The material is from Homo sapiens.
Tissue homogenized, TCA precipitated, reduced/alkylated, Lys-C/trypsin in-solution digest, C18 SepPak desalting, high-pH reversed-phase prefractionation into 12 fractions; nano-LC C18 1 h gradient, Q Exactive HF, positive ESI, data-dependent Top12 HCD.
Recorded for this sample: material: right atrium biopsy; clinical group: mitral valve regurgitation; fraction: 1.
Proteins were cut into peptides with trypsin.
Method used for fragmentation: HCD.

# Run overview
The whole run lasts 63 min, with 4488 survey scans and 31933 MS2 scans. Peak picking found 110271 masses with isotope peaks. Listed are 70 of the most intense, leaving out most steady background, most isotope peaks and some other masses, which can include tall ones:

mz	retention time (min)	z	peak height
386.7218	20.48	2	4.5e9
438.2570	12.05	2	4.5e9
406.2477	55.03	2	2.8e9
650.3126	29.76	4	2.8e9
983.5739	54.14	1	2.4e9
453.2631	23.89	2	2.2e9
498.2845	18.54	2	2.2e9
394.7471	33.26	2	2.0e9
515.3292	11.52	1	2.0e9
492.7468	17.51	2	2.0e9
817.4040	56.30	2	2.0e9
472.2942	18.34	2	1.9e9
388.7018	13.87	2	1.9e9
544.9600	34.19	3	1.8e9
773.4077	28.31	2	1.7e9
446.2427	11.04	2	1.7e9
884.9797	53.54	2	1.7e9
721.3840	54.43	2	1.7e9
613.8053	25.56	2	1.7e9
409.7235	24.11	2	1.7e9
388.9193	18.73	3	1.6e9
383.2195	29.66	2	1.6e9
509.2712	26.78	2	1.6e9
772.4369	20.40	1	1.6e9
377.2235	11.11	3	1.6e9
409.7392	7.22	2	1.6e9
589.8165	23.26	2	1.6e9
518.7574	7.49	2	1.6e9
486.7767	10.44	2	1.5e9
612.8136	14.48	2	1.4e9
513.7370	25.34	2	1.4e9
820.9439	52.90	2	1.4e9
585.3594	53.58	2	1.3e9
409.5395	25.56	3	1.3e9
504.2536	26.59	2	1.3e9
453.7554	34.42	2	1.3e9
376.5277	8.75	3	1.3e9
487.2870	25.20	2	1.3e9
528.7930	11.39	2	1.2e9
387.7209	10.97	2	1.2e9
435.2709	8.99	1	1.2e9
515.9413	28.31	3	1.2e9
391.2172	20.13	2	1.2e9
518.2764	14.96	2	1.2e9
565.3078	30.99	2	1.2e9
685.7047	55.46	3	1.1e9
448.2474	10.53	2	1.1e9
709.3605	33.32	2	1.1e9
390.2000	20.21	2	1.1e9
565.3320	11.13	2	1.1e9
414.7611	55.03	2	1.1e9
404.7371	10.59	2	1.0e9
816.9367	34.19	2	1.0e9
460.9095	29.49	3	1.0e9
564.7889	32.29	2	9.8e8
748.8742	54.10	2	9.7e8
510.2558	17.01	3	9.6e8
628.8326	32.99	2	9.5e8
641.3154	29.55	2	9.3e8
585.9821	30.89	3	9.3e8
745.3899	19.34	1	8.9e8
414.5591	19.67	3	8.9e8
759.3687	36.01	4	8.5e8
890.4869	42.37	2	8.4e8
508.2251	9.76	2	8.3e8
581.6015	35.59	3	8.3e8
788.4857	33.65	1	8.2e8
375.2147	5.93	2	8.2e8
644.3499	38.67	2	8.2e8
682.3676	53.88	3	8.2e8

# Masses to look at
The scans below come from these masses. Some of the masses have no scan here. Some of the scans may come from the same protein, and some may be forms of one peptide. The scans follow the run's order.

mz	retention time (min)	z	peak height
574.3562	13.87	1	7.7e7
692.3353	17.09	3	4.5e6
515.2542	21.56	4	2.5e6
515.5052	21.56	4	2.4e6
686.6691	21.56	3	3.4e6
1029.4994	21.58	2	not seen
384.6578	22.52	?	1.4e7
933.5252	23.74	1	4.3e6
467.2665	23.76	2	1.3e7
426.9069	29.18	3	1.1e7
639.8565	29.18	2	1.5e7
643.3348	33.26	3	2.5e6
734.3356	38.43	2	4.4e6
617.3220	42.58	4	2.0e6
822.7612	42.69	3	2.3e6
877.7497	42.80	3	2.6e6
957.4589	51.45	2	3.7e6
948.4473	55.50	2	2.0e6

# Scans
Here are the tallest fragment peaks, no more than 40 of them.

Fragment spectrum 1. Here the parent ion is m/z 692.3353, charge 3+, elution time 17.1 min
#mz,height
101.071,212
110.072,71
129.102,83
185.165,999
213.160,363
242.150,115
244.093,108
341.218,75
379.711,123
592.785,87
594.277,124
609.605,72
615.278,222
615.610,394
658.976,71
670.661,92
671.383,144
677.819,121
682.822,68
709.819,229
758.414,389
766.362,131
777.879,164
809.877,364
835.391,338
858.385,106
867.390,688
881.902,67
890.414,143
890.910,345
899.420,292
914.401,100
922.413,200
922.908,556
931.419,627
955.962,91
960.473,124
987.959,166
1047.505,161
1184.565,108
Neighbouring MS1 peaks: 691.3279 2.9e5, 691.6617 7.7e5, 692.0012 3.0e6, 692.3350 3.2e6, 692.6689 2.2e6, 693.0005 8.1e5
Matched peaks:
y6 671.38
y7 +S 758.41
y7 2+ 379.71
y9 +SD 960.47
y10 +S 1047.51
y11 +H 1184.57
y11 2+ 592.79
y13 2+ +SM(ox) 709.82
y14 2+ +L 766.36
y15 2+ +S 809.88
y16 2+ +D 867.39
y17 2+ +Q 931.42
y18 2+ +L 987.96
y18 3+ 658.98
b2 +VL 213.16
b3 +Q 341.22
y1-H2O 129.10
y13-CH4SO 2+ 677.82
y15-CH4SO 2+ 777.88
y16-CH4SO 2+ 835.39
y16-H2O 2+ 858.39
y17-CH4SO 2+ 899.42
y17-H2O 2+ 922.41
y17-NH3 2+ 922.91
y18-CH4SO 2+ 955.96
a2 185.17
internal-LQ 242.15
internal-QD 244.09
imm(Q) 101.07
imm(H) 110.07
Top candidate: VLQDSLSM(ox)HSSDSPSRSPK at M+1 - high, 99%

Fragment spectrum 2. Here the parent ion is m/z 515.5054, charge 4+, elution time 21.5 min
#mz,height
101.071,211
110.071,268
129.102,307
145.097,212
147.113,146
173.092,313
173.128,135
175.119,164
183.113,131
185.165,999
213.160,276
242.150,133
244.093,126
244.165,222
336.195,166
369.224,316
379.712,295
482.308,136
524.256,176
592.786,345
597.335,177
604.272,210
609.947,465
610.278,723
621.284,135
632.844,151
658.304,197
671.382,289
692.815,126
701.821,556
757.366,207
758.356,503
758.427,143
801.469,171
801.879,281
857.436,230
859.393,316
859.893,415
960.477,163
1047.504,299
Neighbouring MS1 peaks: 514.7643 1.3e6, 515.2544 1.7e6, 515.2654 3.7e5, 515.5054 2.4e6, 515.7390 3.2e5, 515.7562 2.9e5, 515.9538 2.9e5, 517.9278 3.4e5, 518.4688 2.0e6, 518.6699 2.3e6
Matched peaks:
y1 +K 147.11
y2 +P 244.17
y6 671.38
y6 2+ 336.20
y7 2+ +S 379.71
y9 +SD 960.48
y10 +S 1047.50
y10 2+ 524.26
y11 2+ +H 592.79
y12 2+ +M 658.30
y13 2+ +S 701.82
y15 2+ +SL 801.88
y16 2+ +D 859.39
b2 +VL 213.16
y1-H2O 129.10
y13-H2O 2+ 692.82
a2 185.17
internal-LQ 242.15
internal-QD 244.09
imm(Q) 101.07
imm(H) 110.07
y16 2+ M+1 859.89
Top candidate: VLQDSLSMHSSDSPSRSPK at M+1 - high, 99%

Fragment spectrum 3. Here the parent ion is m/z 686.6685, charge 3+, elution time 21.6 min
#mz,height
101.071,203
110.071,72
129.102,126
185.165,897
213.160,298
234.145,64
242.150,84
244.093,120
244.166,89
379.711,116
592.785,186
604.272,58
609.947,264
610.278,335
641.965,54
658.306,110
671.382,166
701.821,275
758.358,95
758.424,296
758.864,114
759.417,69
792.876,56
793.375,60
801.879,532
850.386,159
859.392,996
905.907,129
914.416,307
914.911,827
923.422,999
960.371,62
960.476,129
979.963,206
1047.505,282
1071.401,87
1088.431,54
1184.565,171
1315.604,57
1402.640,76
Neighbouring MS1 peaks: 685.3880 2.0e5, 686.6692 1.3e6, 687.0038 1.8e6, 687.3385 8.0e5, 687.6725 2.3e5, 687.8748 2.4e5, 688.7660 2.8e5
Matched peaks:
y2 +PK 244.17
y6 671.38
y7 2+ +S 379.71
y9 +SD 960.48
y10 +S 1047.51
y11 +H 1184.57
y11 2+ 592.79
y12 +M 1315.60
y12 2+ 658.31
y13 +S 1402.64
y13 2+ 701.82
y14 2+ +L 758.36
y15 2+ +S 801.88
y16 2+ +D 859.39
y17 2+ +Q 923.42
y18 2+ +L 979.96
b2 +VL 213.16
y1-H2O 129.10
y15-H2O 2+ 792.88
y16-H2O 2+ 850.39
y17-H2O 2+ 914.42
y17-NH3 2+ 914.91
a2 185.17
internal-LQ 242.15
internal-QD 244.09
imm(Q) 101.07
imm(H) 110.07
y14 2+ M+1 758.86
y15-H2O 2+ M+1 793.38
Top candidate: VLQDSLSMHSSDSPSRSPK - high, 99%

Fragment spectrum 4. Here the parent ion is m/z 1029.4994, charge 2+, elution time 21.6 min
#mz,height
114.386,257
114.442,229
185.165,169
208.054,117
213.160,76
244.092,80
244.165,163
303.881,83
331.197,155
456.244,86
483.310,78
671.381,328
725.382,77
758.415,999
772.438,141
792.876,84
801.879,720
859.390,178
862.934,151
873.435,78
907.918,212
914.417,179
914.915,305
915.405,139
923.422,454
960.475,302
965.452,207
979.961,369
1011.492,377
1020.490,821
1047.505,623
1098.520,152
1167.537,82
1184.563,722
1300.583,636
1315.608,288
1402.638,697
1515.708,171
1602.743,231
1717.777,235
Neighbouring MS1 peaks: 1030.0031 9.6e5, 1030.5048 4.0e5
The same neutral mass as scan 3, in a different charge state and at about the same time. Shared peaks include that scan's y10, y11, y12, y13, y15 2+, y16 2+, y17 2+ and y18 2+.
Matched peaks:
y2 +PK 244.17
y3 +S 331.20
y6 +PSR 671.38
y7 +S 758.42
y8 +D 873.44
y9 +S 960.48
y10 +S 1047.51
y11 +H 1184.56
y12 +M 1315.61
y13 +S 1402.64
y14 +L 1515.71
y15 +S 1602.74
y15 2+ 801.88
y16 +D 1717.78
y16 2+ 859.39
y17 2+ +Q 923.42
y18 2+ +L 979.96
b2 +VL 213.16
b4 +QD 456.24
b9 1011.49
b10 +S 1098.52
b12 +SD 1300.58
b17 2+ 907.92
y15-H2O 2+ 792.88
y17-H2O 2+ 914.42
y17-NH3 2+ 914.92
b7-H2O 725.38
b11-H2O 1167.54
a2 185.17
p-H2O 2+ 1020.49
internal-QD 244.09
Top candidate: VLQDSLSMHSSDSPSRSPK - high, 99%

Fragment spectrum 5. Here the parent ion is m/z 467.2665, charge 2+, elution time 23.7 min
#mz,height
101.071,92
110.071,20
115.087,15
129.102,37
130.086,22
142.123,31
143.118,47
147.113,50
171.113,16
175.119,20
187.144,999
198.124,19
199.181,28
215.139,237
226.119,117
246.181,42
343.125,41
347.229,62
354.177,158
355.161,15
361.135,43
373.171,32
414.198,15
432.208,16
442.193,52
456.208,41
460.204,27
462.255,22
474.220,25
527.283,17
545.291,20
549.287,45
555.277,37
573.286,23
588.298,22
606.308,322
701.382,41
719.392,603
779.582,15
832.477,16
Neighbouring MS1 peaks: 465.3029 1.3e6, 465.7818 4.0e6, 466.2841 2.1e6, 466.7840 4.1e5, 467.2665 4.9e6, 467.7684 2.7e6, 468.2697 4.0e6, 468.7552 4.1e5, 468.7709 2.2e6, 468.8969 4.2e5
Matched peaks:
y1 +K 147.11
y2 +V 246.18
y3 +T 347.23
y4 +D 462.26
y5 +S 549.29
y6 +G 606.31
y7 +L 719.39
y8 +L 832.48
b2 +TL 215.14
y1-H2O 129.10
y1-NH3 130.09
y6-H2O 588.30
y7-H2O 701.38
a2 187.14
internal-LG-CO 143.12
internal-LG 171.11
internal-GSDT 361.14
internal-LGSD 373.17
Top candidate: TLLGSDTVK - high, 99%

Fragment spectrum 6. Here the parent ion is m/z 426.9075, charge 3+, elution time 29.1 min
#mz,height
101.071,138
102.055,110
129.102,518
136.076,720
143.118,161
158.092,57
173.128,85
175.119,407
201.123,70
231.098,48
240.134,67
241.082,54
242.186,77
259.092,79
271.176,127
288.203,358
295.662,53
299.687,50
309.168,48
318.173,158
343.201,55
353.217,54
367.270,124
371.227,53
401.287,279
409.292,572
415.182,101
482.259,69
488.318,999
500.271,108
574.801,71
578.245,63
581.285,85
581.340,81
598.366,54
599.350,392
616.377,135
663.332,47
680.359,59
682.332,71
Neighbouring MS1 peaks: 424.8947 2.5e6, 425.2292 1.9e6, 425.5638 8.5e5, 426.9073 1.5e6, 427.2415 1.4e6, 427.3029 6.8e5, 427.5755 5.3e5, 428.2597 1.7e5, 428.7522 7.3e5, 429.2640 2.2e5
Matched peaks:
y1 +R 175.12
y2 +I 288.20
y3 +L 401.29
y4 +S 488.32
y5 +Q 616.38
b2 +LK 242.19
b3 +E 371.23
b4 +E 500.27
b5 +Y 663.33
y1-NH3 158.09
y2-NH3 271.18
y5-H2O 598.37
y5-NH3 599.35
y5-H2O 2+ 299.69
y9-NH3 2+ 574.80
b3-H2O 353.22
b4-H2O 482.26
internal-SL-CO 173.13
internal-SL 201.12
internal-EE-CO 231.10
internal-EE-H2O 241.08
internal-EE 259.09
imm(Q) 101.07
imm(E) 102.06
imm(Y) 136.08
Top candidate: LKEEYQSLIR - high, 98%

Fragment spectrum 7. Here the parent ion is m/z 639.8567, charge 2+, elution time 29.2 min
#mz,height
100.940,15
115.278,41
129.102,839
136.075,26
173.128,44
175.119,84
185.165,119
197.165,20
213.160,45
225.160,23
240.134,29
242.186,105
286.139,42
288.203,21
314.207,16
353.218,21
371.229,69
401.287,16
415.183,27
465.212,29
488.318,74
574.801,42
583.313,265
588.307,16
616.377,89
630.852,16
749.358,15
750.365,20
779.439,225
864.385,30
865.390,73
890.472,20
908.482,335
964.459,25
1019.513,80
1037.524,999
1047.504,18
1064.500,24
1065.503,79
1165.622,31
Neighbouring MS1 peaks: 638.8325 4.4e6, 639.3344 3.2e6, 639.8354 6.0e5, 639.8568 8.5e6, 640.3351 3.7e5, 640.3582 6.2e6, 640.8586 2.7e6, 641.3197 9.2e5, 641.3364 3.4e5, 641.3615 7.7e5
The same neutral mass as scan 6, in a different charge state and at about the same time. Shared peaks include that scan's b2, b3, y1, y2, y3, y4 and y5.
Matched peaks:
y1 +R 175.12
y2 +I 288.20
y3 +L 401.29
y4 +S 488.32
y5 +Q 616.38
y6 +Y 779.44
y7 +E 908.48
y8 +E 1037.52
y9 +K 1165.62
y9 2+ 583.31
b2 +LK 242.19
b3 +E 371.23
y7-H2O 890.47
y8-H2O 1019.51
y9-NH3 2+ 574.80
b2-NH3 225.16
b3-H2O 353.22
p-H2O 2+ 630.85
imm(Y) 136.08
Top candidate: LKEEYQSLIR - high, 99%
Probable co-eluting peptide: VITVDGNIC(cam)TGK (2+, m/z 638.83): b2 213.16, b3 314.21, y4 465.21, y7 749.36, y8 864.39, y10 1064.50

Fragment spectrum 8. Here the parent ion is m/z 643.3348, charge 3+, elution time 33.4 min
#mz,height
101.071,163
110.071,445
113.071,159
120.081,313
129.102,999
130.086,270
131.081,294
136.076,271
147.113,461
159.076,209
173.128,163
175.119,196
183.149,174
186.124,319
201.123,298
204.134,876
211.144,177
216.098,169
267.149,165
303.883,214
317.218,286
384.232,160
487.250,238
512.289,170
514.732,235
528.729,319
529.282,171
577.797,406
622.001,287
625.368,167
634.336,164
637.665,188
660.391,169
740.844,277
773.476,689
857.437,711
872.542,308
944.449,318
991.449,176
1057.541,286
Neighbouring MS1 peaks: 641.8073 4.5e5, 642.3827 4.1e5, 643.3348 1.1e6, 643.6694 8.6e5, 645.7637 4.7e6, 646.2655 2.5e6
Matched peaks:
y1 +K 147.11
y2 +G 204.13
y3 +I 317.22
y6 +ETL 660.39
y7 +I 773.48
y8 +V 872.54
b2 +GT 159.08
b9 2+ 528.73
y1-H2O 129.10
y1-NH3 130.09
y2-H2O 186.12
b13-H2O 2+ 740.84
a2 131.08
p-CH4SO 3+ 622.00
p-NH3 3+ 637.67
imm(Q) 101.07
imm(H) 110.07
Top candidate: GTNDM(ox)KQQHVIETLIGK - fairly high, 90%

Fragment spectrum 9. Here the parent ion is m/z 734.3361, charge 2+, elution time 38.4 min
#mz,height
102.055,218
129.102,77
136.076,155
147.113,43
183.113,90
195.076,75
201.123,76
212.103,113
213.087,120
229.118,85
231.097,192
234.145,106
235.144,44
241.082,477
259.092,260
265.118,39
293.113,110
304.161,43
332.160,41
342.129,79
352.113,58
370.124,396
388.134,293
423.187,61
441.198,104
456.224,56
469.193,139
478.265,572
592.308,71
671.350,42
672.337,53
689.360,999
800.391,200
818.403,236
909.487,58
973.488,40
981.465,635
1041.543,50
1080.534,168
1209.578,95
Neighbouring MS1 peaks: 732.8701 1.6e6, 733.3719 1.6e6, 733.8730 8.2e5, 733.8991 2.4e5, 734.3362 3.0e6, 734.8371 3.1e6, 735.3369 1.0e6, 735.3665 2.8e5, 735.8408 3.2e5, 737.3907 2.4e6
Matched peaks:
y1 +K 147.11
y2 +S 234.15
y4 +PF 478.27
y5 +N 592.31
y6 +P 689.36
y7 +E 818.40
y8 +Y 981.47
y9 +V 1080.53
y10 +E 1209.58
b2 +EE 259.09
b3 +E 388.13
y1-H2O 129.10
y6-H2O 671.35
y6-NH3 672.34
y7-H2O 800.39
b2-H2O 241.08
b3-H2O 370.12
b4-H2O 469.19
a1 102.06
a2 231.10
internal-EV-CO 201.12
internal-PN 212.10
internal-EV 229.12
internal-YE-CO 265.12
internal-YE 293.11
internal-PFS 332.16
internal-PNPF 456.22
imm(Y) 136.08
Top candidate: EEEVYEPNPFSK - high, 99%

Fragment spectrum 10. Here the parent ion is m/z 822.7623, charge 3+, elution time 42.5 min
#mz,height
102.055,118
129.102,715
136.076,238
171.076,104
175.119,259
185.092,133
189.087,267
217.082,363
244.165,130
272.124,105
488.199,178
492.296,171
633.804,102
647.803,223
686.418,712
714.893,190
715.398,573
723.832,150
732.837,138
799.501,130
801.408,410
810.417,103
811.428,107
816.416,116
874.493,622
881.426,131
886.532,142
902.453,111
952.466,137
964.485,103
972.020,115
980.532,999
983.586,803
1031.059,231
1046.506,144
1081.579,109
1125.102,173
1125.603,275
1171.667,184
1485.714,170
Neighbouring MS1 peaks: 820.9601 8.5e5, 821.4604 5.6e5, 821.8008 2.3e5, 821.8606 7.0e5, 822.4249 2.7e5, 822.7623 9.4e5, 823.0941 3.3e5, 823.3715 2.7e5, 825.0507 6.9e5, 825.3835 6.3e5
Matched peaks:
y1 +R 175.12
y6 686.42
y7 +L 799.50
y8 +S 886.53
y9 +P 983.59
y9 2+ 492.30
y11 +ST 1171.67
y16 2+ 874.49
y18 2+ +PN(deam) 980.53
y19 2+ +T 1031.06
y20 2+ +T 1081.58
y21 2+ +S 1125.10
b2 +SE 217.08
b12 2+ 647.80
y18-NH3 2+ 972.02
b5-H2O 488.20
b14-H2O 2+ 732.84
b17-H2O 2+ 881.43
a2 189.09
p-H2O 3+ 816.42
internal-SP 185.09
imm(E) 102.06
y21 2+ M+1 1125.60
Top candidate: SESTTPN(deam)HRSPVSTPSLPISLTR at M+1 - fairly high, 90%

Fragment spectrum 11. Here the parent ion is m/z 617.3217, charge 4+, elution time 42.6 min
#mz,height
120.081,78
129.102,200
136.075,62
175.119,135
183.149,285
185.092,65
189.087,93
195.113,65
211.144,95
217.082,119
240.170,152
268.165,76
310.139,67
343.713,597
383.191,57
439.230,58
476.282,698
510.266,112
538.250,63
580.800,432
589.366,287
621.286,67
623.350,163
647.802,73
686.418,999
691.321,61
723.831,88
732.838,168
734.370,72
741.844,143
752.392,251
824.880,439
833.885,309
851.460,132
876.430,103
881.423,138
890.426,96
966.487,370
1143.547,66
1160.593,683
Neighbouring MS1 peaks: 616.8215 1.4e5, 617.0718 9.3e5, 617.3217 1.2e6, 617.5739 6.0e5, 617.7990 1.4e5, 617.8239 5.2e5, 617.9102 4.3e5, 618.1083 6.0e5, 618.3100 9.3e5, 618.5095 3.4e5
Matched peaks:
y1 +R 175.12
y4 +SLT 476.28
y5 +I 589.37
y6 +P 686.42
y6 2+ 343.71
b2 +SE 217.08
b12 2+ 647.80
b13 2+ +S 691.32
b14 2+ +T 741.84
b16 2+ +PS 833.89
b17 2+ +L 890.43
b14-H2O 2+ 732.84
b16-H2O 2+ 824.88
b17-H2O 2+ 881.42
a2 189.09
internal-LP-CO 183.15
internal-SP 185.09
internal-LP 211.14
Top candidate: SESTTPN(deam)HRSPVSTPSLPISLTR at M+1 - fairly high, 90%

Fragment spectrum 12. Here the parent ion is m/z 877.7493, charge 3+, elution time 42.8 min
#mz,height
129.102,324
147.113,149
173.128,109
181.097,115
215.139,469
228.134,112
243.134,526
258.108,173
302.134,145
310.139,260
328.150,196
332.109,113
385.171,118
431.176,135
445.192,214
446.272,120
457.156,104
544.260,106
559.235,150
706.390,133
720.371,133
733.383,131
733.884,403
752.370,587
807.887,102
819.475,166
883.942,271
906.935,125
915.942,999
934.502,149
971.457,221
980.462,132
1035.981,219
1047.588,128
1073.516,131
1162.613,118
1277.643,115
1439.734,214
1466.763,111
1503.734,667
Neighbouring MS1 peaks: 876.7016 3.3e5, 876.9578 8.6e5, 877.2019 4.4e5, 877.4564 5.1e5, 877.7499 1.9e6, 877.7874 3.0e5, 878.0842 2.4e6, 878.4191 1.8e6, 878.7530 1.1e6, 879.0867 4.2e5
Matched peaks:
y1 +K 147.11
y4 +GNK 446.27
y6 +M(ox)L 706.39
y7 +I 819.48
y8 +D 934.50
y9 +L 1047.59
y10 +D 1162.61
y11 +D 1277.64
y13 +PE 1503.73
y13 2+ 752.37
y16 2+ +PTE 915.94
y17 2+ +E 980.46
b2 +IE 243.13
b4 +SD 445.19
b5 +V 544.26
y1-H2O 129.10
y13-CH4SO 1439.73
y13-CH4SO 2+ 720.37
y14-H2O 2+ 807.89
y16-CH4SO 2+ 883.94
y16-H2O 2+ 906.94
y17-H2O 2+ 971.46
y18-NH3 2+ 1035.98
a2 215.14
internal-VQ 228.13
internal-QE 258.11
internal-SDV 302.13
internal-EPT-H2O 310.14
internal-EPT 328.15
internal-ESD 332.11
internal-ESDV 431.18
internal-PEDD 457.16
Top candidate: IESDVQEPTEPEDDLDIM(ox)LGNKK - high, 99%

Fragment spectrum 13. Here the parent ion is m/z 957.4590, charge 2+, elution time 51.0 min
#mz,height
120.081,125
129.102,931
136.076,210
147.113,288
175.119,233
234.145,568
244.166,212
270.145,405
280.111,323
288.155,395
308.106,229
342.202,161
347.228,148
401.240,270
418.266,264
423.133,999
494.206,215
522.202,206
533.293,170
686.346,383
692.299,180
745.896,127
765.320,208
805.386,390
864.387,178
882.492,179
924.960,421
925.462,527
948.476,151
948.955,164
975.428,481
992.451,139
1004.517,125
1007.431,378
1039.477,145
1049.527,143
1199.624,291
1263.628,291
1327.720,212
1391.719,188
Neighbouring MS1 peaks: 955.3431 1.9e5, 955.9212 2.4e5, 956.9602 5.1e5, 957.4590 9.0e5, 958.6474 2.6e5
Matched peaks:
y1 +K 147.11
y2 +S 234.15
y3 +I 347.23
y4 +A 418.27
y5 +D 533.29
y9 1049.53
y11 +DV 1263.63
y12 +K 1391.72
y13 2+ +V 745.90
b2 +C(cam)F 308.11
b3 +D 423.13
b4 +V 522.20
b6 +KD 765.32
b7 +V 864.39
b8 +Q 992.45
y1-H2O 129.10
y4-NH3 401.24
y11-CH4SO 1199.62
y12-CH4SO 1327.72
b8-NH3 975.43
a2 280.11
a4 494.21
p-CH4SO 2+ 924.96
imm(F) 120.08
p-CH4SO 2+ M+1 925.46
Top candidate: C(cam)FDVKDVQM(ox)LQDAISK at M+1 - high, 99%

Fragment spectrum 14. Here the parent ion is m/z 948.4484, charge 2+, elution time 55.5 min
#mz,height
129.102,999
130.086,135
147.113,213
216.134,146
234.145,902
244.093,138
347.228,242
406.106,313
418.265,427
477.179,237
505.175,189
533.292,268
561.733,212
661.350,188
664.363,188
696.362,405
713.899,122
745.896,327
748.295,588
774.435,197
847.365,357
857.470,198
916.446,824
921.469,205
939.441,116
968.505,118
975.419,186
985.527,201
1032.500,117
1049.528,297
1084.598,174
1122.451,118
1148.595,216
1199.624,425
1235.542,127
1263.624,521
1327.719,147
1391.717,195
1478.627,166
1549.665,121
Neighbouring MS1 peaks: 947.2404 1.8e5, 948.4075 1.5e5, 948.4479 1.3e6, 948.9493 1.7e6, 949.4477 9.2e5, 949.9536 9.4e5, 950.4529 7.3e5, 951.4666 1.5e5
Matched peaks:
y1 +K 147.11
y2 +S 234.15
y3 +I 347.23
y4 +A 418.27
y5 +D 533.29
y6 +Q 661.35
y7 +L 774.44
y8 +M(ox) 921.47
y9 +Q 1049.53
y10 +V 1148.60
y11 +D 1263.62
y12 +K 1391.72
y12 2+ 696.36
y13 2+ +V 745.90
b3 +C(pyrocam)FD 406.11
b4 +V 505.18
b6 +KD 748.30
b7 +V 847.37
b8 +Q 975.42
b9 +M(ox) 1122.45
b9 2+ 561.73
b10 +L 1235.54
b12 +QD 1478.63
b13 +A 1549.67
y1-H2O 129.10
y1-NH3 130.09
y2-H2O 216.13
y8-CH4SO 857.47
y9-CH4SO 985.53
y9-NH3 1032.50
y10-CH4SO 1084.60
y11-CH4SO 1199.62
y12-CH4SO 1327.72
y12-CH4SO 2+ 664.36
y13-CH4SO 2+ 713.90
a4 477.18
p-CH4SO 2+ 916.45
p-H2O 2+ 939.44
internal-QD 244.09
Top candidate: C(pyrocam)FDVKDVQM(ox)LQDAISK - medium, 70%

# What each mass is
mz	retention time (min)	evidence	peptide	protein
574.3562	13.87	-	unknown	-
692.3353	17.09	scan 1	VLQDSLSM(ox)HSSDSPSRSPK at M+1	MLIP
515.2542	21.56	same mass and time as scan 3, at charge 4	VLQDSLSMHSSDSPSRSPK	MLIP
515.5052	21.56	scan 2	VLQDSLSMHSSDSPSRSPK at M+1	MLIP
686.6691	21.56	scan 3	VLQDSLSMHSSDSPSRSPK	MLIP
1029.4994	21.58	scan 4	VLQDSLSMHSSDSPSRSPK	MLIP
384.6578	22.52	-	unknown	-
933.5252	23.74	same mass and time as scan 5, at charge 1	TLLGSDTVK	MLIP
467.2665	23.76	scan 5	TLLGSDTVK	MLIP
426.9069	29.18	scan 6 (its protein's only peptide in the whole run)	LKEEYQSLIR	UFC1 (rests on one peptide)
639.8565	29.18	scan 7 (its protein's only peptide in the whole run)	LKEEYQSLIR	UFC1 (rests on one peptide)
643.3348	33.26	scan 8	GTNDM(ox)KQQHVIETLIGK	CCT5
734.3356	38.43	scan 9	EEEVYEPNPFSK	MLIP
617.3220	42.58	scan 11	SESTTPN(deam)HRSPVSTPSLPISLTR at M+1	MLIP
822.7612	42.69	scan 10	SESTTPN(deam)HRSPVSTPSLPISLTR at M+1	MLIP
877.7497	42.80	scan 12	IESDVQEPTEPEDDLDIM(ox)LGNKK	EIF2S2
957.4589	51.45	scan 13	C(cam)FDVKDVQM(ox)LQDAISK at M+1	CDC37
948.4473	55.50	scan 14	C(pyrocam)FDVKDVQM(ox)LQDAISK (uncertain)	CDC37, if the peptide is right

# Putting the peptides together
- Scans 1, 2, 3, 4, 5, 9, 10 and 11: 4 peptides of Muscular LMNA-interacting protein (MLIP, Q5VWP3). These scans cover residues 695-717, 806-833 and 883-894 of its 993 residues.